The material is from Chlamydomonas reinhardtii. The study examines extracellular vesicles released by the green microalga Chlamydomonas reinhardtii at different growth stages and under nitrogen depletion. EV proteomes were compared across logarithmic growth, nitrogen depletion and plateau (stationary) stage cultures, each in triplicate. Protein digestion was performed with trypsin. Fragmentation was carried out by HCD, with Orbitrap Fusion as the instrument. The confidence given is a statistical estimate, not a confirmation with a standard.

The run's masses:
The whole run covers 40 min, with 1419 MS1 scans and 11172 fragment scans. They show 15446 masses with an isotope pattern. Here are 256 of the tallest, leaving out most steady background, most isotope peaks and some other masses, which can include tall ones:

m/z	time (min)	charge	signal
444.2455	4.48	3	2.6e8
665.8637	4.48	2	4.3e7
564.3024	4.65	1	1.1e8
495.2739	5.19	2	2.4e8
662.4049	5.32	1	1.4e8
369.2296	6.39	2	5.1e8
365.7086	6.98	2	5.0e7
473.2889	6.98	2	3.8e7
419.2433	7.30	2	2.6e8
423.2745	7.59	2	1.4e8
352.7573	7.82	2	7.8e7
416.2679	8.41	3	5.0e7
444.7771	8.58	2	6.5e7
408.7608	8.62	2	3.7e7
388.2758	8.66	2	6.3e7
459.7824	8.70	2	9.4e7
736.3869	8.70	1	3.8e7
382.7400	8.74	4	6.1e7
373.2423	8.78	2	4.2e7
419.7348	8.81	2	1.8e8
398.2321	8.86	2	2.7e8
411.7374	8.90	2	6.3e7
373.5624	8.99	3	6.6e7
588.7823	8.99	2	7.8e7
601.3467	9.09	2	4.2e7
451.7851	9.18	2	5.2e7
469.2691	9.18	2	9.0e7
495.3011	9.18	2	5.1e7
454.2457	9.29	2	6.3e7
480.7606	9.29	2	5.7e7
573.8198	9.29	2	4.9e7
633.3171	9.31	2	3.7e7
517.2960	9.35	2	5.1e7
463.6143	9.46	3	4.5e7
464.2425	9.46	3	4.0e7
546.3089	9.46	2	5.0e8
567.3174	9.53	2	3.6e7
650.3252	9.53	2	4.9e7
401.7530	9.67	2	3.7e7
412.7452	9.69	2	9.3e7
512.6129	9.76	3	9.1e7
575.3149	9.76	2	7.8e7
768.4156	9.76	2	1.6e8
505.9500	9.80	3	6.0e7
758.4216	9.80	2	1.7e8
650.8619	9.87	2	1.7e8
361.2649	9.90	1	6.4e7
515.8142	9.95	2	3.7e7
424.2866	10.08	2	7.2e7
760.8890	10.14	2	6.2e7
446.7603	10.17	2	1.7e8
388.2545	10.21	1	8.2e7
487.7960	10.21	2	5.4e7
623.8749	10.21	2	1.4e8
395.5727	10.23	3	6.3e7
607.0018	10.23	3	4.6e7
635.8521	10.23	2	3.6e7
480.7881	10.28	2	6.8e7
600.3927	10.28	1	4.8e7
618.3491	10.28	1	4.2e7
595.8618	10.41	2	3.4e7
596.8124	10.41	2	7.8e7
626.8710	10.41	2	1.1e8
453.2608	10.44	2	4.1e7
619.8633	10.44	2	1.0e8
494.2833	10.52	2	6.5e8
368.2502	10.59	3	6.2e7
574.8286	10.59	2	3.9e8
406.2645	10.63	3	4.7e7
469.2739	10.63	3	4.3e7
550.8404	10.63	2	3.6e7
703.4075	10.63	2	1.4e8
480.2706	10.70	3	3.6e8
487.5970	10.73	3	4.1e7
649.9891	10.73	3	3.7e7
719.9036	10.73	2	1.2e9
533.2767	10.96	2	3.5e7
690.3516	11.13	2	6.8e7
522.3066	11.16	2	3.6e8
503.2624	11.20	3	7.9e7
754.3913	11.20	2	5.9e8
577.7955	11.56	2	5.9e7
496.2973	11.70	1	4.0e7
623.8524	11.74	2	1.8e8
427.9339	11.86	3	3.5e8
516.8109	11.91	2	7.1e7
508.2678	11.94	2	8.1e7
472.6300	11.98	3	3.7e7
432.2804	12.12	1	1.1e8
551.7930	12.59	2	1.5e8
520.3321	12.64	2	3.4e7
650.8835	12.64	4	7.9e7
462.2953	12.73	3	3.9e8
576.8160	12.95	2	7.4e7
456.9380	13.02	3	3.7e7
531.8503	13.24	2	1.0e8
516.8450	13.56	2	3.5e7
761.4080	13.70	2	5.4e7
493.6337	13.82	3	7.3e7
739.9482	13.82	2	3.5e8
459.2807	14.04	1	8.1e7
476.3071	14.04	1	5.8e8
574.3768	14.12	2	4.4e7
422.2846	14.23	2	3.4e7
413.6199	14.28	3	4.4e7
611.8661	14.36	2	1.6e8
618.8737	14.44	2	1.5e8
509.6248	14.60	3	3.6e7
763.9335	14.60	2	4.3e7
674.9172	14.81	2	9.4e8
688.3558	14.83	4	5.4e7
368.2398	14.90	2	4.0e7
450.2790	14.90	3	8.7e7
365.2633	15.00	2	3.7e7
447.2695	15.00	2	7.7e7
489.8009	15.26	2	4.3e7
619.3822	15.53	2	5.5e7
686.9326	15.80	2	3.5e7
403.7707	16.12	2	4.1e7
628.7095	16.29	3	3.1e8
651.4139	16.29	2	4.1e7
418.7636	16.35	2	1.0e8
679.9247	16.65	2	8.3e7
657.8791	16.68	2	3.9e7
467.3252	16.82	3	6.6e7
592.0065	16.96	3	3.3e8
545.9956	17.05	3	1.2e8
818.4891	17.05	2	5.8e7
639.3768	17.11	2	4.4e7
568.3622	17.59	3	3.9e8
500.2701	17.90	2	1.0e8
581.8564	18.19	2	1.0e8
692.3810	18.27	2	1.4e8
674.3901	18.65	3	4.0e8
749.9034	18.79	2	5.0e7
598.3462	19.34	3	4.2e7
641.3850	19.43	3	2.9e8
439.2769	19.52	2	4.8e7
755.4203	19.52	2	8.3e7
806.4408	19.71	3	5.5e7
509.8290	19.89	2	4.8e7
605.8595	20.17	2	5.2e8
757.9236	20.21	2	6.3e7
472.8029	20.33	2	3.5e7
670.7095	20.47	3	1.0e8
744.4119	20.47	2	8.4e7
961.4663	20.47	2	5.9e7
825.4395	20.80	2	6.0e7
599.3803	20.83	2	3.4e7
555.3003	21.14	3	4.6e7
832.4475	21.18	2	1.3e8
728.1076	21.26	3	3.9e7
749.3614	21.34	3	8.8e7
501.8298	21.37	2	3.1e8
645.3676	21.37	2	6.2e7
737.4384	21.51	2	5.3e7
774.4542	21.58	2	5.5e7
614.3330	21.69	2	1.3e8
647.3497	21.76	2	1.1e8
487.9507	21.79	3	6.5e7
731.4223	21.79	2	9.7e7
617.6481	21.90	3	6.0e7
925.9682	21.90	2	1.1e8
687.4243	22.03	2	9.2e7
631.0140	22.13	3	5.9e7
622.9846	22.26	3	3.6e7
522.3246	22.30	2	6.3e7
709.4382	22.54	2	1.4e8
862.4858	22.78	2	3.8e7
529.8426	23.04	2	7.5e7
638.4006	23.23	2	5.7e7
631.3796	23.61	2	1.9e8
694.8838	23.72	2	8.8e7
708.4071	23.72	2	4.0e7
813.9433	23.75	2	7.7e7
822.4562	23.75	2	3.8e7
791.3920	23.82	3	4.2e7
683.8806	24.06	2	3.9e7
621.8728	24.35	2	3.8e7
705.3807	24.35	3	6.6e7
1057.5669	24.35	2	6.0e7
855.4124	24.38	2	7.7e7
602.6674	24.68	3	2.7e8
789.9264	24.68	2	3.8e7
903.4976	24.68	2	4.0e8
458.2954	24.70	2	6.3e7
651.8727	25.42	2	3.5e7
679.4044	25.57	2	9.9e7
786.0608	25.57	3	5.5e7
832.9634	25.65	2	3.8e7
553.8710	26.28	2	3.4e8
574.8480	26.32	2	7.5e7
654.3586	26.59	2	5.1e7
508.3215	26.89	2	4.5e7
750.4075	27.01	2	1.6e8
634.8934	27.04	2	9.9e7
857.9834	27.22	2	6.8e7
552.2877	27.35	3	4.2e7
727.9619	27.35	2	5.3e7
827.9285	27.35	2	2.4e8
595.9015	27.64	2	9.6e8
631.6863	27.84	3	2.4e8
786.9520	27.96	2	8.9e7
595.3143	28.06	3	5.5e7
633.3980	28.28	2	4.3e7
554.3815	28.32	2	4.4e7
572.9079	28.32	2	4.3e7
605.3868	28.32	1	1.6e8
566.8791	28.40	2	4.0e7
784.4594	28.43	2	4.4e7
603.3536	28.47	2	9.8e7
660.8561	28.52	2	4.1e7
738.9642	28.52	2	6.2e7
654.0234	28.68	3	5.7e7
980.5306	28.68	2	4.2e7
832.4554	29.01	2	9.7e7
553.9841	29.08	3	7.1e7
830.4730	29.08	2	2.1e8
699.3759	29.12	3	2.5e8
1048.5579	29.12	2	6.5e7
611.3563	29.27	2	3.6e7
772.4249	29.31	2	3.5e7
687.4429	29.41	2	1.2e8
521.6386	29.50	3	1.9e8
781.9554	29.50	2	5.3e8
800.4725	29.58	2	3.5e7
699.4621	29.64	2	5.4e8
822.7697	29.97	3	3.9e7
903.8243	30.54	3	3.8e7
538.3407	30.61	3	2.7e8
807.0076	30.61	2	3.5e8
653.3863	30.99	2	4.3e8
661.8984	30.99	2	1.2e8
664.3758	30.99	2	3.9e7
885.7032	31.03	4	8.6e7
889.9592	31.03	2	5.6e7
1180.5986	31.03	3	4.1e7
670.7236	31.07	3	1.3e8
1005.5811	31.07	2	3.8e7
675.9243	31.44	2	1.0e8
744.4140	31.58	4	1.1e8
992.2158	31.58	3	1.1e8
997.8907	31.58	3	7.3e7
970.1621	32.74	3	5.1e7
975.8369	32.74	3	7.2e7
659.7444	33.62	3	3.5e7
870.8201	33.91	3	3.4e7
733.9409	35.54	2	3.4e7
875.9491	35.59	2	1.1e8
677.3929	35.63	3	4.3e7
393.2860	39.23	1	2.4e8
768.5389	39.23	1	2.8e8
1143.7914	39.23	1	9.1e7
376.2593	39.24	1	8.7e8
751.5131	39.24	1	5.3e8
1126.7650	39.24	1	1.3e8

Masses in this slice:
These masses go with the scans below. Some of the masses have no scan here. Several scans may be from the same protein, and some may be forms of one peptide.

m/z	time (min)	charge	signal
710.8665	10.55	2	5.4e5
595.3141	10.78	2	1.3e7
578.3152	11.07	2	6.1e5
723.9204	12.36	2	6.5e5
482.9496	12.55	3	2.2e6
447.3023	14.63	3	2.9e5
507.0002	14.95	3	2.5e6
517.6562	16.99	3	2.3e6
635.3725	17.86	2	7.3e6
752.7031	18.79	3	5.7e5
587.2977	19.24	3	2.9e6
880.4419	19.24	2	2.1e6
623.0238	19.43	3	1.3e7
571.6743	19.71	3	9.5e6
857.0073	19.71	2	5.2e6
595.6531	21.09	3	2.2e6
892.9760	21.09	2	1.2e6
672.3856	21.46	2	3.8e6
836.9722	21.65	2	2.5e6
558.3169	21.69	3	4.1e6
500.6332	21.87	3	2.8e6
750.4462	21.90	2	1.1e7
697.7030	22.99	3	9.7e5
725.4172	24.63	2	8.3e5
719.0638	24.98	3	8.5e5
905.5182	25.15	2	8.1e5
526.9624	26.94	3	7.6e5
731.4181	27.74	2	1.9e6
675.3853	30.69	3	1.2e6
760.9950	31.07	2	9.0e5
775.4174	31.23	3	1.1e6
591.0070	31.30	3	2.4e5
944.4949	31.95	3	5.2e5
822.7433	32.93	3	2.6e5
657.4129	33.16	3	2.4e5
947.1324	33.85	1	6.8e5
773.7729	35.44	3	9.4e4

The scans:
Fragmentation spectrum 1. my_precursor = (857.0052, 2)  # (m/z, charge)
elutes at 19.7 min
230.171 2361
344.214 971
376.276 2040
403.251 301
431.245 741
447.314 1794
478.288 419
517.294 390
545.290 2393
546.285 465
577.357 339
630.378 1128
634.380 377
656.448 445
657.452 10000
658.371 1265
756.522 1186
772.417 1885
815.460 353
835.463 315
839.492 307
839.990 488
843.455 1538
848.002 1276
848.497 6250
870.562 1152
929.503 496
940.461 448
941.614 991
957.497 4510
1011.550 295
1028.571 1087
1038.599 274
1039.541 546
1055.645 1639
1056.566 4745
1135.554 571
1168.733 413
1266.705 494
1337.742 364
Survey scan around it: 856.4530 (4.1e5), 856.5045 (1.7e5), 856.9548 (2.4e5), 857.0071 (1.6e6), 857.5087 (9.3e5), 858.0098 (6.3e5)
What each peak is: 376.276 y1; 447.314 y2; 657.452 y4; 756.522 y5; 870.562 y6; 1055.645 y8; 1168.733 y9; 344.214 b1; 431.245 b2; 545.290 b3; 658.371 b4; 772.417 b5; 843.455 b6; 957.497 b7; 1056.566 b8; 1266.705 b10; 1337.742 b11; 1039.541 b8-NH3; 403.251 a2; 517.294 a3; 630.378 a4; 815.460 a6; 929.503 a7; 1028.571 a8; 848.002 prec-H2O(2+); 848.497 prec-NH3(2+); 230.171 tag ion
Ranking:
#1 [TMT6plex]-NSNINANVPLAK[TMT6plex], secure, 99%

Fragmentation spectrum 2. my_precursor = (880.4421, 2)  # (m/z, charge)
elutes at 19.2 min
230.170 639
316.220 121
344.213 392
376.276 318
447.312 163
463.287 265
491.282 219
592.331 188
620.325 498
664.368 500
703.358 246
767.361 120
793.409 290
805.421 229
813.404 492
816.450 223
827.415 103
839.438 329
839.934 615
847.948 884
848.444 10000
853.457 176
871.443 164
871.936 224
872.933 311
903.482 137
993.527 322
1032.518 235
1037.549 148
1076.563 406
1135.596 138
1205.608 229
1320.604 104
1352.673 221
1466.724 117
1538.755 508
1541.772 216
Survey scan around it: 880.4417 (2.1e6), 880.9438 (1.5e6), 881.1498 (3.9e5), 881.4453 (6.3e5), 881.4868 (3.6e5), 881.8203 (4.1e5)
What each peak is: 376.276 y1; 447.312 y2; 664.368 y4; 793.409 y5; 993.527 y7; 344.213 b1; 491.282 b2; 620.325 b3; 767.361 b4; 1076.563 y8-CH4SO; 1205.608 y9-CH4SO; 1352.673 y10-CH4SO; 703.358 b4-CH4SO; 816.450 b5-CH4SO; 903.482 b6-CH4SO; 1032.518 b7-CH4SO; 1320.604 b10-CH4SO; 316.220 a1; 463.287 a2; 592.331 a3; 848.444 prec-CH4SO(2+); 871.443 prec-H2O(2+); 871.936 prec-NH3(2+); 230.170 tag ion
Ranking:
#1 [TMT6plex]-NFEM[Oxidation]LSEGC[Carbamidomethyl]AK[TMT6plex], secure, 99%

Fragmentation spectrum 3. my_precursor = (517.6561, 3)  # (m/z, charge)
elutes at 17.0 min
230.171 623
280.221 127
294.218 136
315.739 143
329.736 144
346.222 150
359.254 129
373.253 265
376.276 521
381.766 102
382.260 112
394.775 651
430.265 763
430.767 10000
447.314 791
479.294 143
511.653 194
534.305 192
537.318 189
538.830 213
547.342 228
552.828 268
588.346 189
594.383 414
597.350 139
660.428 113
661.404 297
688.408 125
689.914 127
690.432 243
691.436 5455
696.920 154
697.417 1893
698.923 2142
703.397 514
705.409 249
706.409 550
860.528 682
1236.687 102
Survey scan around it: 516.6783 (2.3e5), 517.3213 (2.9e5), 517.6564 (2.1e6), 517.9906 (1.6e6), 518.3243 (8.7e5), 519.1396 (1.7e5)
What each peak is: 376.276 y1; 447.314 y2; 594.383 y3; 691.436 y4; 346.222 y4(2+); 294.218 b1(2+); 329.736 b2(2+); 373.253 b3(2+); 860.528 b4; 430.767 b4(2+); 479.294 b5(2+); 552.828 b6(2+); 588.346 b7(2+); 359.254 y1-NH3; 511.653 prec-H2O(3+); 230.171 tag ion
Ranking:
#1 [TMT6plex]-K[TMT6plex]ASDPFAK[TMT6plex], secure, 99%

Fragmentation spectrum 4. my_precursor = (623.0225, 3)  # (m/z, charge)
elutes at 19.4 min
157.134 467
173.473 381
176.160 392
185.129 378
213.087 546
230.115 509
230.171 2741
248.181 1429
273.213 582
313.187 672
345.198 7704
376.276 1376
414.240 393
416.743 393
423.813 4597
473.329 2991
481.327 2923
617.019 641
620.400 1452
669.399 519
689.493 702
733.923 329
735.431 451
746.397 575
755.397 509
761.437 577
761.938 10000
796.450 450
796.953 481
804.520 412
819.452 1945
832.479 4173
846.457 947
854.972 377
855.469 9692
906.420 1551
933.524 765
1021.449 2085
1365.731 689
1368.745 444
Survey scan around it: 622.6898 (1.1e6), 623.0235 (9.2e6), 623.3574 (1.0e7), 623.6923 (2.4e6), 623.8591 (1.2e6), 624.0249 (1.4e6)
What each peak is: 376.276 y1; 423.813 y3(2+); 481.327 y4(2+); 669.399 y8(2+); 761.938 y11(2+); 345.198 b1; 906.420 b8; 1021.449 b9; 746.397 b11(2+); 617.019 prec-H2O(3+); 230.171 tag ion
Ranking:
#1 [TMT6plex]-N[Deamidated]GGAGGFDDLK[TMT6plex]K[TMT6plex], uncertain, 55%
#2 another sequence or form, uncertain, 45%

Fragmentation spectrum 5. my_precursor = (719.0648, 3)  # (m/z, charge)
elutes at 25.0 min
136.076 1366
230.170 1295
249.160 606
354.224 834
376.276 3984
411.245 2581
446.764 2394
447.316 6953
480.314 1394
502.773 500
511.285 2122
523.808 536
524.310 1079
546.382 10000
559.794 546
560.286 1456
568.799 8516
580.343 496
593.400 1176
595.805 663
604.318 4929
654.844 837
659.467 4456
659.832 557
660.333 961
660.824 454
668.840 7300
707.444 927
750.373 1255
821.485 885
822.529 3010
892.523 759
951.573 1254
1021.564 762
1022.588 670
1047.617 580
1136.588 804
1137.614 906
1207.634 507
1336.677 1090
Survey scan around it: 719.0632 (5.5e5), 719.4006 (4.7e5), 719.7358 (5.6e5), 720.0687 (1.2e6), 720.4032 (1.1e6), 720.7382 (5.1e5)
What each peak is: 376.276 y1; 523.808 y7(2+); 580.343 b4; 230.170 tag ion
Ranking:
#1 [TMT6plex]-AAAHLADTEPPTIFDK[TMT6plex], uncertain, 60%
#2 [TMT6plex]-LHTAAADGGSGGSPRFLRR, outside chance, 5%
#3 another sequence or form, outside chance, 35%

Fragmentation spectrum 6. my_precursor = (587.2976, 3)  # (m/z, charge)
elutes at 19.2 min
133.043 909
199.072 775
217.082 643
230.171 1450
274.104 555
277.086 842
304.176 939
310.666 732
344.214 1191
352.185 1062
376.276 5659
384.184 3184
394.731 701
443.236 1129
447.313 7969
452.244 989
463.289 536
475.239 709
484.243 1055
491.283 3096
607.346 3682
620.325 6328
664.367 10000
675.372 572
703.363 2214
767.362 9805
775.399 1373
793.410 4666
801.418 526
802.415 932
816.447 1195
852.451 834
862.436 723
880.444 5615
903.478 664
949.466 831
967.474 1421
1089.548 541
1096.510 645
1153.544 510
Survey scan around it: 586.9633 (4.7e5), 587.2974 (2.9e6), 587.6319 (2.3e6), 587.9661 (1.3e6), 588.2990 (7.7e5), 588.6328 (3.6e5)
Same neutral mass as scan 2, in a different charge state and at about the same time. Recurring here: that scan's b1, b2, b3, b4, y1, y2, y4 and y5.
What each peak is: 376.276 y1; 447.313 y2; 607.346 y3; 304.176 y3(2+); 664.367 y4; 793.410 y5; 344.214 b1; 491.283 b2; 620.325 b3; 767.362 b4; 880.444 b5; 967.474 b6; 1153.544 b8; 775.399 y5-H2O; 703.363 b4-CH4SO; 816.447 b5-CH4SO; 862.436 b5-H2O; 903.478 b6-CH4SO; 949.466 b6-H2O; 1089.548 b8-CH4SO; 463.289 a2; 852.451 a5; 199.072 int(SE-H2O); 217.082 int(SE); 274.104 int(SEG); 277.086 int(EM[Oxidation]); 133.043 immonium C(cam); 230.171 tag ion
Ranking:
#1 [TMT6plex]-NFEM[Oxidation]LSEGC[Carbamidomethyl]AK[TMT6plex], secure, 99%

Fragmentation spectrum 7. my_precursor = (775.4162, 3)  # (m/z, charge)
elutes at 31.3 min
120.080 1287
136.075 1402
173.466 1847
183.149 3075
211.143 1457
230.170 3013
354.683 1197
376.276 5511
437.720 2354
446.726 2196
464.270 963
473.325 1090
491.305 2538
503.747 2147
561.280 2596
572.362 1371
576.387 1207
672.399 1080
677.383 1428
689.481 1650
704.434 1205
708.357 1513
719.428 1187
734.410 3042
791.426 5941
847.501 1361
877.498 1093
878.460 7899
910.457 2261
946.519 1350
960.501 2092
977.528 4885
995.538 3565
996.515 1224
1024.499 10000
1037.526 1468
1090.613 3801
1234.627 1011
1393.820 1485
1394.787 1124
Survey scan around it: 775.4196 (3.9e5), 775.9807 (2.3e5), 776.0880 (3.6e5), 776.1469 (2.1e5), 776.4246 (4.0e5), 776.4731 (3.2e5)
What each peak is: 376.276 y1; 491.305 y2; 677.383 y3; 734.410 y4; 791.426 y5; 878.460 y6; 977.528 y7; 1090.613 y8; 464.270 b2; 708.357 b4; 910.457 b6; 1024.499 b7; 1234.627 b9; 960.501 y7-NH3; 183.149 int(PI-CO); 211.143 int(PI); 120.080 immonium F; 230.170 tag ion
Ranking:
#1 [TMT6plex]-FSPM[Oxidation]TTNPIIVSGGWDK[TMT6plex], secure, 99%

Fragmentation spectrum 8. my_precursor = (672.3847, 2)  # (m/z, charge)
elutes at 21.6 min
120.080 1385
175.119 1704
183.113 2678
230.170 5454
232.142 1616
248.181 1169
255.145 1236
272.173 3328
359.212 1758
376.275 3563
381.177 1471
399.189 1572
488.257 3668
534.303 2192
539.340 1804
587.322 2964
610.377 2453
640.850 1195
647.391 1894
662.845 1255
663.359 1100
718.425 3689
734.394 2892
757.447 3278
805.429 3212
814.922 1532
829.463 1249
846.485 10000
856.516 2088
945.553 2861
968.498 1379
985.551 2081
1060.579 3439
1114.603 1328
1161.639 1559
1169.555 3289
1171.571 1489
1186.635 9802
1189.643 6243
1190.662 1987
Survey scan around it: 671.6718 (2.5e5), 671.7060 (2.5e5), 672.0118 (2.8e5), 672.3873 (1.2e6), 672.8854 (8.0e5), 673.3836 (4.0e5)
What each peak is: 376.275 y1; 539.340 y2; 610.377 y3; 757.447 y4; 856.516 y5; 985.551 y6; 359.212 b1; 488.257 b2; 587.322 b3; 734.394 b4; 805.429 b5; 968.498 b6; 120.080 immonium F; 230.170 tag ion
Ranking:
#1 [TMT6plex]-EEVFAYK[TMT6plex], secure, 99%

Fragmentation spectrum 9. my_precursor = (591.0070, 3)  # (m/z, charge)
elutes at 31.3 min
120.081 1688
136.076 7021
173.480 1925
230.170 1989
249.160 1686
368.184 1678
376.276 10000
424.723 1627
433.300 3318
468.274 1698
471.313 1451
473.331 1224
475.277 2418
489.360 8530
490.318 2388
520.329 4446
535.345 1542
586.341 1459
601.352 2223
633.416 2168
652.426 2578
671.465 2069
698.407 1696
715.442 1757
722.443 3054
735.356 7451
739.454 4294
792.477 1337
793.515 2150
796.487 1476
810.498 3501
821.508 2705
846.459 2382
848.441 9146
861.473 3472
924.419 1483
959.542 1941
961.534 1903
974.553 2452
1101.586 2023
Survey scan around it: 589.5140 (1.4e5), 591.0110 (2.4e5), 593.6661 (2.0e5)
What each peak is: 376.276 y1; 489.360 y2; 652.426 y3; 739.454 y4; 810.498 y5; 735.356 b5; 848.441 b6; 961.534 b7; 792.477 y5-H2O; 1101.586 b9-H2O; 136.076 immonium Y; 230.170 tag ion
Ranking:
#1 [TMT6plex]-TM[Oxidation]GAELLASYIK[TMT6plex], probable, 95%

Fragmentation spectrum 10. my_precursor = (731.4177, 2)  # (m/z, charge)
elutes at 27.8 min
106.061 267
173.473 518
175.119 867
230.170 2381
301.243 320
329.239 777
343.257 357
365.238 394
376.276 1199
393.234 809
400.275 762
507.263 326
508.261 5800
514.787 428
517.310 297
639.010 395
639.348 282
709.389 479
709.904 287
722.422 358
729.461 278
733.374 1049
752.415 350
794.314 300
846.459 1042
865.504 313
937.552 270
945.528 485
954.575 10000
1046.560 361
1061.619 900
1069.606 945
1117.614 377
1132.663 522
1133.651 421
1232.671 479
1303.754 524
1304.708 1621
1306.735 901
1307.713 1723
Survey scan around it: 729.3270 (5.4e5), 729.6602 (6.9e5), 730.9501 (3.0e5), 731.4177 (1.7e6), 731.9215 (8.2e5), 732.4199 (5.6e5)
What each peak is: 175.119 y1; 517.310 y5; 729.461 y7; 365.238 y7(2+); 954.575 y10; 1069.606 y11; 393.234 b1; 508.261 b2; 733.374 b5; 846.459 b6; 945.528 b7; 1117.614 b9; 937.552 y10-NH3; 230.170 tag ion
Ranking:
#1 [TMT6plex]-YDPGALVTAIGR, secure, 99%

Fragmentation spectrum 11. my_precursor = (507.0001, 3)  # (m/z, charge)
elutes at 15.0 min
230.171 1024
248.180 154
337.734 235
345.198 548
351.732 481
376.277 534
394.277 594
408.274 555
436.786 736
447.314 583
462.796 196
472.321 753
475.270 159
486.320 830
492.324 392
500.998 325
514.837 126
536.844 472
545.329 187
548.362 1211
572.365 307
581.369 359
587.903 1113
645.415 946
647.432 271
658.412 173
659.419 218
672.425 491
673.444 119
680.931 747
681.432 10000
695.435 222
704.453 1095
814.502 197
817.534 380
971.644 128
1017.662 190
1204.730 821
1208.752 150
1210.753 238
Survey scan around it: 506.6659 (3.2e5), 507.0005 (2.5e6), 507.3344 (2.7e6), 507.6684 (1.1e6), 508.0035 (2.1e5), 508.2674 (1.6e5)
What each peak is: 376.277 y1; 447.314 y2; 548.362 y3; 647.432 y4; 704.453 y5; 817.534 y6; 587.903 y7(2+); 345.198 b1; 351.732 b2(2+); 408.274 b3(2+); 436.786 b4(2+); 486.320 b5(2+); 536.844 b6(2+); 572.365 b7(2+); 500.998 prec-H2O(3+); 230.171 tag ion
Ranking:
#1 [TMT6plex]-DK[TMT6plex]IGVTAK[TMT6plex], secure, 99%

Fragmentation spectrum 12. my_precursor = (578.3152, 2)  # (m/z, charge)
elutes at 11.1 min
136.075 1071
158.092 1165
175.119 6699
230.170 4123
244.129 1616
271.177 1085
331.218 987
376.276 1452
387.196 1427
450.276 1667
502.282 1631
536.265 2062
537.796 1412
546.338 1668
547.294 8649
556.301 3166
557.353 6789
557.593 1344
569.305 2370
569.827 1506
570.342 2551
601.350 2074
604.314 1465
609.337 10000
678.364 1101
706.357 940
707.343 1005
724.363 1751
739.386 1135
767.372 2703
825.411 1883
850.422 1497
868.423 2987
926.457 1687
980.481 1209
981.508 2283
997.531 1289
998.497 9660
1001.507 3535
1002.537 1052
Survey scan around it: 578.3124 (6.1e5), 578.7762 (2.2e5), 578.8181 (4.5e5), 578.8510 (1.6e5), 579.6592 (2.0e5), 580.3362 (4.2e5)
What each peak is: 175.119 y1; 609.337 y5; 724.363 y6; 825.411 y7; 331.218 b1; 547.294 b3; 604.314 b4; 767.372 b5; 868.423 b6; 981.508 b7; 158.092 y1-NH3; 271.177 y2-NH3; 706.357 y6-H2O; 707.343 y6-NH3; 850.422 b6-H2O; 739.386 a5; 569.305 prec-H2O(2+); 136.075 immonium Y; 230.170 tag ion
Ranking:
#1 [TMT6plex]-TTDGYTLR, secure, 99%

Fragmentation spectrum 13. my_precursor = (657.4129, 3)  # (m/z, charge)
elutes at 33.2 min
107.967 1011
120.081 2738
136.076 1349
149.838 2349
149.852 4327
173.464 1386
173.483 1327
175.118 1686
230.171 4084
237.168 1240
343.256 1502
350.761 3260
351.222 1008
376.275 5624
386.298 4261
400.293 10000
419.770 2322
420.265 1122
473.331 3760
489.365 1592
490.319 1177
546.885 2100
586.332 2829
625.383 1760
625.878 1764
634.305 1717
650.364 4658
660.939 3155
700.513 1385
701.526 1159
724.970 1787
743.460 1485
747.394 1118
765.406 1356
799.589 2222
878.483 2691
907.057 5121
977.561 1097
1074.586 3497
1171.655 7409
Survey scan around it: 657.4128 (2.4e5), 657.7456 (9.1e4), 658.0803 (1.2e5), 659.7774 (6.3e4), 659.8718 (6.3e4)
What each peak is: 175.118 y1; 650.364 y5; 878.483 y7; 1074.586 y9; 1171.655 y10; 586.332 y10(2+); 343.256 b1; 700.513 b2; 350.761 b2(2+); 799.589 b3; 400.293 b3(2+); 546.885 b6(2+); 660.939 b8(2+); 724.970 b9(2+); 120.081 immonium F; 230.171 tag ion
Ranking:
#1 [TMT6plex]-LK[TMT6plex]VPPVIN[Deamidated]QFVTR, secure, 99%

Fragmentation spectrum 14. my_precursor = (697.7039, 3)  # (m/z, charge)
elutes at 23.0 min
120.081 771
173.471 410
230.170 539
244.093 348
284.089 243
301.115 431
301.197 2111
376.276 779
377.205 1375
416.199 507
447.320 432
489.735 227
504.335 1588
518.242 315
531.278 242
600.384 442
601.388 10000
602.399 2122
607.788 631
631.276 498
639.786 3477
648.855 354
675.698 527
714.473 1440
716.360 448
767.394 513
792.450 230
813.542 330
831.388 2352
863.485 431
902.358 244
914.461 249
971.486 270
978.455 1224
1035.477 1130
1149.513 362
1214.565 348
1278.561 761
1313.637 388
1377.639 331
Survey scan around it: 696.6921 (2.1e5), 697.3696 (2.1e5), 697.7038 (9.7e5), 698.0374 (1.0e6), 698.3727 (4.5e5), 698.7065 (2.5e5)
What each peak is: 376.276 y1; 504.335 y3; 601.388 y4; 301.197 y4(2+); 714.473 y5; 813.542 y6; 377.205 b1; 531.278 b3; 716.360 b5; 831.388 b6; 978.455 b7; 1035.477 b8; 1149.513 b9; 1278.561 b10; 1377.639 b11; 767.394 b6-CH4SO; 914.461 b7-CH4SO; 1214.565 b10-CH4SO; 1313.637 b11-CH4SO; 244.093 int(NE); 301.115 int(AND); 120.081 immonium F; 230.170 tag ion
Ranking:
#1 [TMT6plex]-M[Oxidation]PGANDFGNEVIPGAK[TMT6plex], secure, 99%

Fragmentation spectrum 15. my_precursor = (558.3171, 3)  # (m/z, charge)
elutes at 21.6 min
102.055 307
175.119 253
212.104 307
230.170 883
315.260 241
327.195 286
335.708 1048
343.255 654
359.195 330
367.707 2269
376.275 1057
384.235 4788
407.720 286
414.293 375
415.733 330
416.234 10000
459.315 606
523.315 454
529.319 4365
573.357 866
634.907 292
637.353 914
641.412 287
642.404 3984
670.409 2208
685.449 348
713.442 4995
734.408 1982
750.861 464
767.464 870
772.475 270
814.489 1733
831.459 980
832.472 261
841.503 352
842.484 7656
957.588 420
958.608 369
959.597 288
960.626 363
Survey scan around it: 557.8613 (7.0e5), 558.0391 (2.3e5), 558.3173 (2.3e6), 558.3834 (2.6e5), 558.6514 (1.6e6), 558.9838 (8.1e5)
What each peak is: 376.275 y1; 523.315 y2; 637.353 y3; 734.408 y4; 367.707 y4(2+); 831.459 y5; 416.234 y5(2+); 343.255 b1; 414.293 b2; 529.319 b3; 642.404 b4; 713.442 b5; 842.484 b6; 459.315 y2-CH4SO; 573.357 y3-CH4SO; 670.409 y4-CH4SO; 335.708 y4-CH4SO(2+); 359.195 y4-NH3(2+); 767.464 y5-CH4SO; 384.235 y5-CH4SO(2+); 407.720 y5-NH3(2+); 315.260 a1; 685.449 a5; 814.489 a6; 212.104 int(PN); 102.055 immonium E; 230.170 tag ion
Ranking:
#1 [TMT6plex]-LADIAEPPNM[Oxidation]K[TMT6plex], secure, 99%

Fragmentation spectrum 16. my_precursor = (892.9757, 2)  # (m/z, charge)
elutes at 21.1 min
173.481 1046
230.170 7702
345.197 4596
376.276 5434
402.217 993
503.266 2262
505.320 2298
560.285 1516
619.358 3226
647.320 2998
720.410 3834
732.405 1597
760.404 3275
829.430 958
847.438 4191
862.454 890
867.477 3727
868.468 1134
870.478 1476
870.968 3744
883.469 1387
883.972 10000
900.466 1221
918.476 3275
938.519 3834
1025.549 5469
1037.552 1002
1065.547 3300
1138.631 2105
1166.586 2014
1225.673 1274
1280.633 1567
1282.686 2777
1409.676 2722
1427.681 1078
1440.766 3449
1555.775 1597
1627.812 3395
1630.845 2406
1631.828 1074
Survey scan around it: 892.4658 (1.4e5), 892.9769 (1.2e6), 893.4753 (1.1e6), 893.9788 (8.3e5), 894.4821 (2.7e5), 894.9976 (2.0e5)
What each peak is: 376.276 y1; 505.320 y2; 619.358 y3; 720.410 y4; 867.477 y5; 938.519 y6; 1025.549 y7; 1138.631 y8; 1225.673 y9; 1282.686 y10; 1440.766 y12; 345.197 b1; 402.217 b2; 503.266 b3; 560.285 b4; 647.320 b5; 760.404 b6; 847.438 b7; 918.476 b8; 1065.547 b9; 1166.586 b10; 1280.633 b11; 1409.676 b12; 829.430 b7-H2O; 900.466 b8-H2O; 732.405 a6; 1037.552 a9; 883.972 prec-H2O(2+); 230.170 tag ion
Ranking:
#1 [TMT6plex]-DGTGSLSAFTNEK[TMT6plex], secure, 99%

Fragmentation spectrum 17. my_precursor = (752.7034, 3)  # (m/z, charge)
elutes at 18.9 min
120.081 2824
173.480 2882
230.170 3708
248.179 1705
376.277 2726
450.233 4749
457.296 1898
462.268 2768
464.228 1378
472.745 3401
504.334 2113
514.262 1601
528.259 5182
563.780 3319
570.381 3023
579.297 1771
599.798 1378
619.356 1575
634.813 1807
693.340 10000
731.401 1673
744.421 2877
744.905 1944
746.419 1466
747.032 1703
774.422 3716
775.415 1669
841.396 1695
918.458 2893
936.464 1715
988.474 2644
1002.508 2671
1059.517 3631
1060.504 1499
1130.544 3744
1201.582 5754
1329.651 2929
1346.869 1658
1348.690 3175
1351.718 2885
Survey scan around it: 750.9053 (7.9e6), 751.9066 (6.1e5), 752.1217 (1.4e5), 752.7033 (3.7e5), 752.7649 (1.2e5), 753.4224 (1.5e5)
What each peak is: 462.268 y4; 841.396 y7; 988.474 y8; 1059.517 y9; 1130.544 y10; 1201.582 y11; 1329.651 y12; 579.297 b3; 693.340 b4; 464.228 b6(2+); 528.259 b7(2+); 563.780 b8(2+); 634.813 b10(2+); 747.032 prec-NH3(3+); 120.081 immonium F; 230.170 tag ion
Ranking:
#1 [TMT6plex]-YGENPHQAAAFYTDSSLR, secure, 99%

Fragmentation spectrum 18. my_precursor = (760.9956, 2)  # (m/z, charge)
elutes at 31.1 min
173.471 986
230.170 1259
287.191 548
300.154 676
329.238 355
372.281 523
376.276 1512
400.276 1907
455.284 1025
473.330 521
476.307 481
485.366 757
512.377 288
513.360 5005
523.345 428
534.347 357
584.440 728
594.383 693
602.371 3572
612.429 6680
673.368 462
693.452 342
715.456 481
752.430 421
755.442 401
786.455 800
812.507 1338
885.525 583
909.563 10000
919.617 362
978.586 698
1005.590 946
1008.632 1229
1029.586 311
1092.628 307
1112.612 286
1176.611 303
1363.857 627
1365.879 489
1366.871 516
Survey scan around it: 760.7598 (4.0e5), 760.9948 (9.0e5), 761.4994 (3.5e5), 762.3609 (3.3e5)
What each peak is: 376.276 y1; 602.371 y3; 715.456 y4; 812.507 y5; 909.563 y6; 455.284 y6(2+); 1008.632 y7; 287.191 b1; 400.276 b2; 513.360 b3; 612.429 b4; 919.617 b7; 372.281 a2; 485.366 a3; 230.170 tag ion
Ranking:
#1 [TMT6plex]-GLIVPPLPEK[TMT6plex], secure, 99%

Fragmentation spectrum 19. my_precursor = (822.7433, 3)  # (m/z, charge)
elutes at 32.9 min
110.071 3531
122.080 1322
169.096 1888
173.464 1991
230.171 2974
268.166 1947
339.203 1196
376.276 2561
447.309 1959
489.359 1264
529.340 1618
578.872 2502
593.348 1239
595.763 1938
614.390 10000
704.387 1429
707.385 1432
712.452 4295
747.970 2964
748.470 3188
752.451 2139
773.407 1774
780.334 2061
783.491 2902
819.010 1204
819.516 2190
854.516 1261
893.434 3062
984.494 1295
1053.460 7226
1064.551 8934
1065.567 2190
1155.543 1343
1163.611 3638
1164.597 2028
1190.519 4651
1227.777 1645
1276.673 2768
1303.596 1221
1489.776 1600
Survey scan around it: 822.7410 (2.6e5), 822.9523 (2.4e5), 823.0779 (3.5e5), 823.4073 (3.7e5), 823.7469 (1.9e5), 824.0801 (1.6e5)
What each peak is: 780.334 y6; 893.434 y7; 1053.460 y8; 1190.519 y9; 595.763 y9(2+); 1303.596 y10; 593.348 b3; 1064.551 b8; 1163.611 b9; 707.385 b11(2+); 110.071 immonium H; 230.171 tag ion
Ranking:
#1 [TMT6plex]-LYSLDAGDVIHC[Carbamidomethyl]LC[Carbamidomethyl]FSPNR, probable, 90%

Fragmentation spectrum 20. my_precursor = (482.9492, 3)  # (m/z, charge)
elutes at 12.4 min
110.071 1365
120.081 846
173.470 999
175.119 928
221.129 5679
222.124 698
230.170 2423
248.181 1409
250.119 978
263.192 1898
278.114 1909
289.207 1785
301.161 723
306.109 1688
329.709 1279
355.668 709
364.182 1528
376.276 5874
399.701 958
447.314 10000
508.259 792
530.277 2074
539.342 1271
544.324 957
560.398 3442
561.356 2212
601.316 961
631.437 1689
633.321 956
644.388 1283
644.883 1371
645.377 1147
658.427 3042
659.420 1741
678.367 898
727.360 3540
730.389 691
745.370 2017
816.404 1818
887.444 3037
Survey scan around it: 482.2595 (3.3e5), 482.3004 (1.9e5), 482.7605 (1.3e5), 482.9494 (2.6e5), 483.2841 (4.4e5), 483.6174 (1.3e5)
What each peak is: 376.276 y1; 447.314 y2; 560.398 y3; 631.437 y4; 530.277 b3; 601.316 b4; 745.370 b6; 816.404 b7; 887.444 b8; 727.360 b6-H2O; 230.170 tag ion
Ranking:
#1 [TMT6plex]-DANAGSAAIAK[TMT6plex], secure, 99%

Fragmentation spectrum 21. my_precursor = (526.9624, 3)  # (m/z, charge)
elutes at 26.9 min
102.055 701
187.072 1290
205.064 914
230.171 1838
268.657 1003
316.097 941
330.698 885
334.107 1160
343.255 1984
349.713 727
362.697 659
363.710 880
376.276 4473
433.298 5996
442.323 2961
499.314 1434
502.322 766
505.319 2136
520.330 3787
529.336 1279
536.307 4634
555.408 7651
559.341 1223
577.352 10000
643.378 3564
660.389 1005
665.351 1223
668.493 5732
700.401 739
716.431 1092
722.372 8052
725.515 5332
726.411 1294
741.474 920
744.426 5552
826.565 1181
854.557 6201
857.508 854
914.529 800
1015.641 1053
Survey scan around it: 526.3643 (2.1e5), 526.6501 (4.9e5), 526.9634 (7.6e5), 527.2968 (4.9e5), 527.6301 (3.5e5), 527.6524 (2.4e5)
What each peak is: 376.276 y1; 536.307 y2; 268.657 y2(2+); 665.351 y3; 722.372 y4; 343.255 b1; 529.336 b2; 643.378 b3; 744.426 b4; 857.508 b5; 914.529 b6; 726.411 b4-H2O; 716.431 a4; 102.055 immonium E; 230.171 tag ion
Ranking:
#1 [TMT6plex]-LWNTLGEC[Carbamidomethyl]K[TMT6plex], secure, 99%
Likely interfering peptide: [TMT6plex]-LVLLGEM[Oxidation]GSGK[TMT6plex], charge 3, m/z 526.65; its peaks: 433.298 y2; 442.323 b2; 520.330 y3; 555.408 b3; 577.352 y4; 668.493 b4; 725.515 b5; 854.557 b6

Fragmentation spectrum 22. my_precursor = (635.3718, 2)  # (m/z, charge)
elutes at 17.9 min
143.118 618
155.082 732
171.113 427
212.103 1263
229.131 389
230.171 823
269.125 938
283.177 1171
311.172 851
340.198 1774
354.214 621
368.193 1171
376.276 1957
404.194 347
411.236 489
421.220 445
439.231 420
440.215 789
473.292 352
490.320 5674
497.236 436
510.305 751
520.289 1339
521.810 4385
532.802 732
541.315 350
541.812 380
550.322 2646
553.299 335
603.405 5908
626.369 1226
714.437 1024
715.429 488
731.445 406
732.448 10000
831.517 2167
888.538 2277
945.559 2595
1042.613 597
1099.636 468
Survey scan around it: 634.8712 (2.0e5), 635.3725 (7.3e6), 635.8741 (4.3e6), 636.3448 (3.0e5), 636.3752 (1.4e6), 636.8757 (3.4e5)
What each peak is: 376.276 y1; 490.320 y2; 603.405 y3; 732.448 y4; 831.517 y5; 888.538 y6; 945.559 y7; 1042.613 y8; 521.810 y8(2+); 1099.636 y9; 550.322 y9(2+); 171.113 b2; 439.231 b6; 473.292 y2-NH3; 714.437 y4-H2O; 541.315 y9-H2O(2+); 541.812 y9-NH3(2+); 421.220 b6-H2O; 520.289 b7-H2O; 143.118 a2; 411.236 a6; 626.369 prec-H2O(2+); 155.082 int(GP); 212.103 int(GPG); 269.125 int(GPGG); 311.172 int(PGGV); 440.215 int(PGGVE); 553.299 int(PGGVEL); 230.171 tag ion
Ranking:
#1 GLGPGGVELNK[TMT6plex], secure, 99%

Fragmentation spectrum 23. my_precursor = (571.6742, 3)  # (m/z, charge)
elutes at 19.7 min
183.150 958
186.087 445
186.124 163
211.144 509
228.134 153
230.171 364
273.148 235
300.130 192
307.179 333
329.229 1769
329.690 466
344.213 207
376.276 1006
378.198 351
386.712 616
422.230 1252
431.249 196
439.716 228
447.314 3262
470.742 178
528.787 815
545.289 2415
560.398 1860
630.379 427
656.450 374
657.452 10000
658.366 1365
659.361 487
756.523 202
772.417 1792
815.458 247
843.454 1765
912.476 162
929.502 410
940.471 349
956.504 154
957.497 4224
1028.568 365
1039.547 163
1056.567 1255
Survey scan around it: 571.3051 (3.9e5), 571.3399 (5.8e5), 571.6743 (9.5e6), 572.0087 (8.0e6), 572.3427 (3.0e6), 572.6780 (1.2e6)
The same neutral mass as scan 1, in a different charge state and at about the same time. Recurring here: that scan's b5, b6, b7, b8, y1, y2, y4 and y5.
What each peak is: 376.276 y1; 447.314 y2; 560.398 y3; 657.452 y4; 329.229 y4(2+); 756.523 y5; 344.213 b1; 431.249 b2; 545.289 b3; 772.417 b5; 843.454 b6; 957.497 b7; 1056.567 b8; 940.471 b7-NH3; 1039.547 b8-NH3; 815.458 a6; 929.502 a7; 1028.568 a8; 183.150 int(PL-CO); 186.087 int(NA); 211.144 int(PL); 228.134 int(NI); 300.130 int(NAN); 230.171 tag ion
Ranking:
#1 [TMT6plex]-NSNINANVPLAK[TMT6plex], secure, 99%

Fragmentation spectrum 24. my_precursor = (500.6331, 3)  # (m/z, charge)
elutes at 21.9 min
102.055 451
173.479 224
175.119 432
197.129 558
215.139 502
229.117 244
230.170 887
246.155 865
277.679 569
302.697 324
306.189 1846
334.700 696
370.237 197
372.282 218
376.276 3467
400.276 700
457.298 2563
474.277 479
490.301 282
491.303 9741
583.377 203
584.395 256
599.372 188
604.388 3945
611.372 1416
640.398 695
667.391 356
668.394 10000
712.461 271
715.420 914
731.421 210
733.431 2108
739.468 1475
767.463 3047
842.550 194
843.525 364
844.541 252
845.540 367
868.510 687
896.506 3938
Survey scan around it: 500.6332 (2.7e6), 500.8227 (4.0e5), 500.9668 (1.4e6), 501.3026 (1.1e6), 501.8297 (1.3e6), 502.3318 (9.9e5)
What each peak is: 376.276 y1; 491.303 y2; 246.155 y2(2+); 604.388 y3; 302.697 y3(2+); 733.431 y4; 400.276 b2; 457.298 b3; 611.372 b5; 668.394 b6; 767.463 b7; 896.506 b8; 474.277 y2-NH3; 715.420 y4-H2O; 372.282 a2; 583.377 a5; 640.398 a6; 739.468 a7; 868.510 a8; 229.117 int(VE); 102.055 immonium E; 230.170 tag ion
Ranking:
#1 [TMT6plex]-GLGPGGVELN[Deamidated]K[TMT6plex], secure, 99%

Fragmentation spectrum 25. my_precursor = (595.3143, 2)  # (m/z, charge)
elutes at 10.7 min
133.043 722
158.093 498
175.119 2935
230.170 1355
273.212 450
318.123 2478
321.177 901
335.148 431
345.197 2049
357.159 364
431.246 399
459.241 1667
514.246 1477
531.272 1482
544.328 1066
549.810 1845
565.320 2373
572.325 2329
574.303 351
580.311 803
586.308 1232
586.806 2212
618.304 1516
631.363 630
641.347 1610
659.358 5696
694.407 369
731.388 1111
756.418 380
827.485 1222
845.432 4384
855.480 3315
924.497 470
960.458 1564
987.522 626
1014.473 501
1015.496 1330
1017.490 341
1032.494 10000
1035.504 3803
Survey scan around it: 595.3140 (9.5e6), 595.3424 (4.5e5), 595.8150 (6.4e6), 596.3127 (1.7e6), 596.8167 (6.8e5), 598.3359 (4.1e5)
What each peak is: 175.119 y1; 335.148 y2; 531.272 y4; 618.304 y5; 731.388 y6; 845.432 y7; 345.197 b1; 459.241 b2; 572.325 b3; 659.358 b4; 855.480 b6; 158.093 y1-NH3; 318.123 y2-NH3; 514.246 y4-NH3; 641.347 b4-H2O; 431.246 a2; 544.328 a3; 631.363 a4; 827.485 a6; 586.308 prec-H2O(2+); 586.806 prec-NH3(2+); 357.159 int(PVC[Carbamidomethyl]); 133.043 immonium C(cam); 230.170 tag ion
Ranking:
#1 [TMT6plex]-DNLSPVC[Carbamidomethyl]R, secure, 99%

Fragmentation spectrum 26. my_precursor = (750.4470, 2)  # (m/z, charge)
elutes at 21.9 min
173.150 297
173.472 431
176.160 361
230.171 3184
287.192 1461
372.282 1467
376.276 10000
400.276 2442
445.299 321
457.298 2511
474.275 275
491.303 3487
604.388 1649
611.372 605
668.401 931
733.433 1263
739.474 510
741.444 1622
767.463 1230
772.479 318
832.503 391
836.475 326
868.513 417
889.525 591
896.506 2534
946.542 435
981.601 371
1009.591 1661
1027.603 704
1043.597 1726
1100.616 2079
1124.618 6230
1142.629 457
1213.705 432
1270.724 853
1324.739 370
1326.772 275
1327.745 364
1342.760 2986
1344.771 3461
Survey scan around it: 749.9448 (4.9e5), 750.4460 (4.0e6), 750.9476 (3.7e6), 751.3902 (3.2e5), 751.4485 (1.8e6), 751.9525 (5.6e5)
Same neutral mass as scan 24, at another charge and at about the same time. Recurring here: scan 24's b5, b6, b7, b8, y1, y2, y3 and y4.
What each peak is: 376.276 y1; 491.303 y2; 604.388 y3; 733.433 y4; 832.503 y5; 889.525 y6; 946.542 y7; 1043.597 y8; 1100.616 y9; 1213.705 y10; 287.192 b1; 400.276 b2; 457.298 b3; 611.372 b5; 668.401 b6; 767.463 b7; 896.506 b8; 1009.591 b9; 1124.618 b10; 474.275 y2-NH3; 372.282 a2; 868.513 a8; 981.601 a9; 741.444 prec-H2O(2+); 230.171 tag ion
Ranking:
#1 [TMT6plex]-GLGPGGVELN[Deamidated]K[TMT6plex], secure, 99%

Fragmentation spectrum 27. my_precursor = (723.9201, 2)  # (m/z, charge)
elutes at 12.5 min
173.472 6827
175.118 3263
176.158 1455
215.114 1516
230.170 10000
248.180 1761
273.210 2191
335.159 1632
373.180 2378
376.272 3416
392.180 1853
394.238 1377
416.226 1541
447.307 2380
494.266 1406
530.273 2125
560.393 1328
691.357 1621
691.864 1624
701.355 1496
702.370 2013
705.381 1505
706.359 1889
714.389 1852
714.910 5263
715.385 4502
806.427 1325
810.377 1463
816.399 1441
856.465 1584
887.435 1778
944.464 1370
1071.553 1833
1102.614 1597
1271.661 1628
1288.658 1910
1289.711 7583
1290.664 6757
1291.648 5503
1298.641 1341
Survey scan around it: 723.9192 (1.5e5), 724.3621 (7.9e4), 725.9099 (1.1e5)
The same neutral mass as scan 20, in a different charge state and at about the same time. The peaks in common include that scan's b3, b7, b8, y1, y2 and y3.
What each peak is: 376.272 y1; 447.307 y2; 560.393 y3; 416.226 b2; 530.273 b3; 816.399 b7; 887.435 b8; 1071.553 b10; 714.910 prec-H2O(2+); 230.170 tag ion
Ranking:
#1 [TMT6plex]-DANAGSAAIAK[TMT6plex], secure, 99%

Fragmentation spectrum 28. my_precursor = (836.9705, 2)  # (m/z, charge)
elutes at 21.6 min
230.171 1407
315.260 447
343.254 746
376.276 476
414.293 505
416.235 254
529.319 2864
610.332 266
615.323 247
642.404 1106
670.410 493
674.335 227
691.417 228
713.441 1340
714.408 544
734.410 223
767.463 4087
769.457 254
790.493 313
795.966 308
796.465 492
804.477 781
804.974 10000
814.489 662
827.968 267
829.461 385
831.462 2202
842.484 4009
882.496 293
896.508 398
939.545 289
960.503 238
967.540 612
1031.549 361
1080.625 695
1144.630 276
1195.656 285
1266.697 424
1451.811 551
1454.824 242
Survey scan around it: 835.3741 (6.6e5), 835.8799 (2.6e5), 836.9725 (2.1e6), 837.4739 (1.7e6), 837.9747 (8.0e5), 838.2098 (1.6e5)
The same neutral mass as scan 15, at another charge and at about the same time. The peaks in common include scan 15's b3, b4, b5, b6, y1, y4, y5 and y5(2+).
What each peak is: 376.276 y1; 734.410 y4; 831.462 y5; 416.235 y5(2+); 960.503 y6; 1031.549 y7; 1144.630 y8; 343.254 b1; 414.293 b2; 529.319 b3; 642.404 b4; 713.441 b5; 842.484 b6; 939.545 b7; 670.410 y4-CH4SO; 767.463 y5-CH4SO; 896.508 y6-CH4SO; 967.540 y7-CH4SO; 1080.625 y8-CH4SO; 1195.656 y9-CH4SO; 1266.697 y10-CH4SO; 315.260 a1; 814.489 a6; 804.974 prec-CH4SO(2+); 827.968 prec-H2O(2+); 230.171 tag ion
Ranking:
#1 [TMT6plex]-LADIAEPPNM[Oxidation]K[TMT6plex], secure, 99%

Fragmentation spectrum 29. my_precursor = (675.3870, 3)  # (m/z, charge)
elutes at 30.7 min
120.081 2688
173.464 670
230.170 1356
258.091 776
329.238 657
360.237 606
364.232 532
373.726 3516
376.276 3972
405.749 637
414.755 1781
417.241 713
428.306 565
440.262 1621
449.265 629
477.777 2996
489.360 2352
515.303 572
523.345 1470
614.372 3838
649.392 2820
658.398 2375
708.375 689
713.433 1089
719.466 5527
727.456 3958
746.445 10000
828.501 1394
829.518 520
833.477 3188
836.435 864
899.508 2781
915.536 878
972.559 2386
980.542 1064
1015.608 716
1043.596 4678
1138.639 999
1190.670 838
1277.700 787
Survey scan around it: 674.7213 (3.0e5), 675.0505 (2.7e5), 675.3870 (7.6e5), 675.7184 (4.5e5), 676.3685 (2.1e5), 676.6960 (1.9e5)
What each peak is: 376.276 y1; 489.360 y2; 649.392 y3; 746.445 y4; 373.726 y4(2+); 833.477 y5; 417.241 y5(2+); 980.542 y6; 329.238 b1; 428.306 b2; 614.372 b4; 727.456 b5; 828.501 b6; 915.536 b7; 972.559 b8; 1043.596 b9; 1190.670 b10; 1277.700 b11; 258.091 int(PC[Carbamidomethyl]); 120.081 immonium F; 230.170 tag ion
Ranking:
#1 [TMT6plex]-VVGEITSGAFSPC[Carbamidomethyl]LK[TMT6plex] isolated at M+1, probable, 90%

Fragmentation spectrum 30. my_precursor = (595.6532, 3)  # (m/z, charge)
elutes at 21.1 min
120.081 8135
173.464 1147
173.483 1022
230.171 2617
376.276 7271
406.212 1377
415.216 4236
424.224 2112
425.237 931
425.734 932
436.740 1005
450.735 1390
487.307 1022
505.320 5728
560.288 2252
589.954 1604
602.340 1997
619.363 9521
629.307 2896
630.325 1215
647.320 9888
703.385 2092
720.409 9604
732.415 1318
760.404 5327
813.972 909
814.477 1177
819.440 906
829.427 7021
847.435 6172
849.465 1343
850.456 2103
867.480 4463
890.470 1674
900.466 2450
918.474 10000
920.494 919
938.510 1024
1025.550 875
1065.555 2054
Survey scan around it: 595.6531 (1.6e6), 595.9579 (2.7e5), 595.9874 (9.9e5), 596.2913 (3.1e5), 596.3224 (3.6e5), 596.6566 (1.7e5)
Same neutral mass as scan 16, at another charge and at about the same time. Shared peaks include scan 16's b8, y1, y2, y3, y4, y5, y6 and y7.
What each peak is: 376.276 y1; 505.320 y2; 619.363 y3; 720.409 y4; 867.480 y5; 938.510 y6; 1025.550 y7; 560.288 b4; 647.320 b5; 760.404 b6; 847.435 b7; 918.474 b8; 487.307 y2-H2O; 602.340 y3-NH3; 703.385 y4-NH3; 849.465 y5-H2O; 850.456 y5-NH3; 425.237 y5-H2O(2+); 425.734 y5-NH3(2+); 629.307 b5-H2O; 829.427 b7-H2O; 900.466 b8-H2O; 732.415 a6; 819.440 a7; 120.081 immonium F; 230.171 tag ion
Ranking:
#1 [TMT6plex]-DGTGSLSAFTNEK[TMT6plex], secure, 99%

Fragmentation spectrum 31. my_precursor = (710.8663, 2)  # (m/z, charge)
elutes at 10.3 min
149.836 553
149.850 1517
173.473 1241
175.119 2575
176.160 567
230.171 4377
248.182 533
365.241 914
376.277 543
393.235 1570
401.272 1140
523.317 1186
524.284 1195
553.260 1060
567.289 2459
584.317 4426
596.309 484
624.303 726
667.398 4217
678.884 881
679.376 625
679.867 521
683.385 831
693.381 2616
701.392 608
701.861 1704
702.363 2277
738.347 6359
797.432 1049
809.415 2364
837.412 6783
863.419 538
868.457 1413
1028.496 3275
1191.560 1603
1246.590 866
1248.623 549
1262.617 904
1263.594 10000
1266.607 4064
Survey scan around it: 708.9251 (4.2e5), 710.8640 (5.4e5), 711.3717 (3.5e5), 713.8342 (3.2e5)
What each peak is: 175.119 y1; 584.317 y6; 683.385 y7; 797.432 y8; 868.457 y9; 1028.496 y10; 393.235 b1; 553.260 b2; 624.303 b3; 738.347 b4; 837.412 b5; 567.289 y6-NH3; 365.241 a1; 596.309 a3; 809.415 a5; 701.861 prec-H2O(2+); 230.171 tag ion; 702.363 prec-H2O(2+) M+1
Ranking:
#1 [TMT6plex]-YC[Carbamidomethyl]ANVPPGSAR, secure, 99%

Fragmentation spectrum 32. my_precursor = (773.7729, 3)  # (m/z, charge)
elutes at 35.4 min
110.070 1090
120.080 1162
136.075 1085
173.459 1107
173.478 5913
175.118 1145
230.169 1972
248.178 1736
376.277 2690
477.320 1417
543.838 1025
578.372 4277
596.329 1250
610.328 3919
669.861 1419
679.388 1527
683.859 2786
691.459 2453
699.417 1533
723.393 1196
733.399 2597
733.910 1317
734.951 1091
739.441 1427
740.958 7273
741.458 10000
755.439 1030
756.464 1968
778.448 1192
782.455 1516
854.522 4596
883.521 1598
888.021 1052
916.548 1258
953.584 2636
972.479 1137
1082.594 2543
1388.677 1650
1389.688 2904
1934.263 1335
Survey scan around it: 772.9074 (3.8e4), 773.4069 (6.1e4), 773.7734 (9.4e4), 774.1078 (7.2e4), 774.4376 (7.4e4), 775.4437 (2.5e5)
What each peak is: none made
Ranking: unassigned

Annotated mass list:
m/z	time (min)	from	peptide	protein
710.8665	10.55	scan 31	[TMT6plex]-YC[Carbamidomethyl]ANVPPGSAR	Golgi apparatus protein 1 (A0A2K3D2H8)
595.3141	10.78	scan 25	[TMT6plex]-DNLSPVC[Carbamidomethyl]R	Golgi apparatus protein 1 (A0A2K3D2H8)
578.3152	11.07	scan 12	[TMT6plex]-TTDGYTLR	CHLREDRAFT_168484
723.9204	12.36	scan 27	[TMT6plex]-DANAGSAAIAK[TMT6plex]	Golgi apparatus protein 1 (A0A2K3D2H8)
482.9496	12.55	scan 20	[TMT6plex]-DANAGSAAIAK[TMT6plex]	Golgi apparatus protein 1 (A0A2K3D2H8)
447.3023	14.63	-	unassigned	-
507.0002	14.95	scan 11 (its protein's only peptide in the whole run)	[TMT6plex]-DK[TMT6plex]IGVTAK[TMT6plex]	rpl2 (rests on one peptide)
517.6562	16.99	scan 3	[TMT6plex]-K[TMT6plex]ASDPFAK[TMT6plex]	CHLREDRAFT_168484
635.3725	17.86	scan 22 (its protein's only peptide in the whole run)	GLGPGGVELNK[TMT6plex]	Uncharacterized protein (A0A2K3CRI8) (rests on one peptide)
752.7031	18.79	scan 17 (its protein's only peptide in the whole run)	[TMT6plex]-YGENPHQAAAFYTDSSLR	MGS-like domain-containing protein (A0A2K3D597) (rests on one peptide)
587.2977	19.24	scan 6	[TMT6plex]-NFEM[Oxidation]LSEGC[Carbamidomethyl]AK[TMT6plex]	Golgi apparatus protein 1 (A0A2K3D2H8)
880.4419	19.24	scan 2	[TMT6plex]-NFEM[Oxidation]LSEGC[Carbamidomethyl]AK[TMT6plex]	Golgi apparatus protein 1 (A0A2K3D2H8)
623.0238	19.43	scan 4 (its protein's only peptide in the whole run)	[TMT6plex]-N[Deamidated]GGAGGFDDLK[TMT6plex]K[TMT6plex] (uncertain)	Uncharacterized protein (A0A2K3E057), if the peptide is right (rests on one peptide)
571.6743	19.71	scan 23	[TMT6plex]-NSNINANVPLAK[TMT6plex]	Golgi apparatus protein 1 (A0A2K3D2H8)
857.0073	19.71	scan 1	[TMT6plex]-NSNINANVPLAK[TMT6plex]	Golgi apparatus protein 1 (A0A2K3D2H8)
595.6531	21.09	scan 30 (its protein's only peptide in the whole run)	[TMT6plex]-DGTGSLSAFTNEK[TMT6plex]	Aminomethyltransferase (A0A2K3DYI9) (rests on one peptide)
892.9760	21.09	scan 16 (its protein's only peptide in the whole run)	[TMT6plex]-DGTGSLSAFTNEK[TMT6plex]	Aminomethyltransferase (A0A2K3DYI9) (rests on one peptide)
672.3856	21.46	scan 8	[TMT6plex]-EEVFAYK[TMT6plex]	Golgi apparatus protein 1 (A0A2K3D2H8)
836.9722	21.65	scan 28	[TMT6plex]-LADIAEPPNM[Oxidation]K[TMT6plex]	Golgi apparatus protein 1 (A0A2K3D2H8)
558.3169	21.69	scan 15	[TMT6plex]-LADIAEPPNM[Oxidation]K[TMT6plex]	Golgi apparatus protein 1 (A0A2K3D2H8)
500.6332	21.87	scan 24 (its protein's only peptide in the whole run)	[TMT6plex]-GLGPGGVELN[Deamidated]K[TMT6plex]	Uncharacterized protein (A0A2K3CRI8) (rests on one peptide)
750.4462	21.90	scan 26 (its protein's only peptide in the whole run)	[TMT6plex]-GLGPGGVELN[Deamidated]K[TMT6plex]	Uncharacterized protein (A0A2K3CRI8) (rests on one peptide)
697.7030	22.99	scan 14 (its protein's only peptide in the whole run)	[TMT6plex]-M[Oxidation]PGANDFGNEVIPGAK[TMT6plex]	STA6 (rests on one peptide)
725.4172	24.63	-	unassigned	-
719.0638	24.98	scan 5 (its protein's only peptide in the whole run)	[TMT6plex]-AAAHLADTEPPTIFDK[TMT6plex] (uncertain)	Uncharacterized protein (A8HVN9), if the peptide is right (rests on one peptide)
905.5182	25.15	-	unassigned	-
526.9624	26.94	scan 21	[TMT6plex]-LWNTLGEC[Carbamidomethyl]K[TMT6plex]	GBLP
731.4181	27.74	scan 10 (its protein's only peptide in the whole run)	[TMT6plex]-YDPGALVTAIGR	Amine oxidase domain-containing protein (A8J3K3) (rests on one peptide)
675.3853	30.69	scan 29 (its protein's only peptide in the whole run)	[TMT6plex]-VVGEITSGAFSPC[Carbamidomethyl]LK[TMT6plex] isolated at M+1	Aminomethyltransferase (A0A2K3DYI9) (rests on one peptide)
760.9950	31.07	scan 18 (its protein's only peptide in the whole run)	[TMT6plex]-GLIVPPLPEK[TMT6plex]	Uncharacterized protein (A8J216) (rests on one peptide)
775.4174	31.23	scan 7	[TMT6plex]-FSPM[Oxidation]TTNPIIVSGGWDK[TMT6plex]	GBLP
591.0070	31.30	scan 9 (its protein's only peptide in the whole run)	[TMT6plex]-TM[Oxidation]GAELLASYIK[TMT6plex]	Uncharacterized protein (A0A2K3E6D4) (rests on one peptide)
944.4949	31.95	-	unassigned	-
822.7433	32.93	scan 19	[TMT6plex]-LYSLDAGDVIHC[Carbamidomethyl]LC[Carbamidomethyl]FSPNR	GBLP
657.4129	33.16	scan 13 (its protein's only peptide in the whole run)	[TMT6plex]-LK[TMT6plex]VPPVIN[Deamidated]QFVTR	60S ribosomal protein L7a (A0A2K3D4Q4) (rests on one peptide)
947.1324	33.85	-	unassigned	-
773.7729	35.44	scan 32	unassigned	-

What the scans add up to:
- Scans 1, 2, 6, 8, 15, 20, 23, 25, 27, 28 and 31: 7 peptides of Golgi apparatus protein 1 (CHLRE_12g512000v5, A0A2K3D2H8). These scans cover residues 70-80, 305-311, 315-326, 577-587, 597-604, 899-909 and 998-1008 of its 1094 residues.
- Scans 3 and 12: 2 peptides of Small ribosomal subunit protein eS1 (CHLREDRAFT_168484, A8HS48). These scans cover residues 19-26 and 129-136 of its 259 residues.
- Scans 7, 19 and 21: 3 peptides of Small ribosomal subunit protein RACK1 (GBLP, P25387). These scans cover residues 132-140, 158-174 and 229-247 of its 318 residues.
- Scans 16, 29 and 30: 2 peptides of Aminomethyltransferase (CHLRE_03g193750v5, A0A2K3DYI9). These scans cover residues 120-132 and 354-368 of its 419 residues.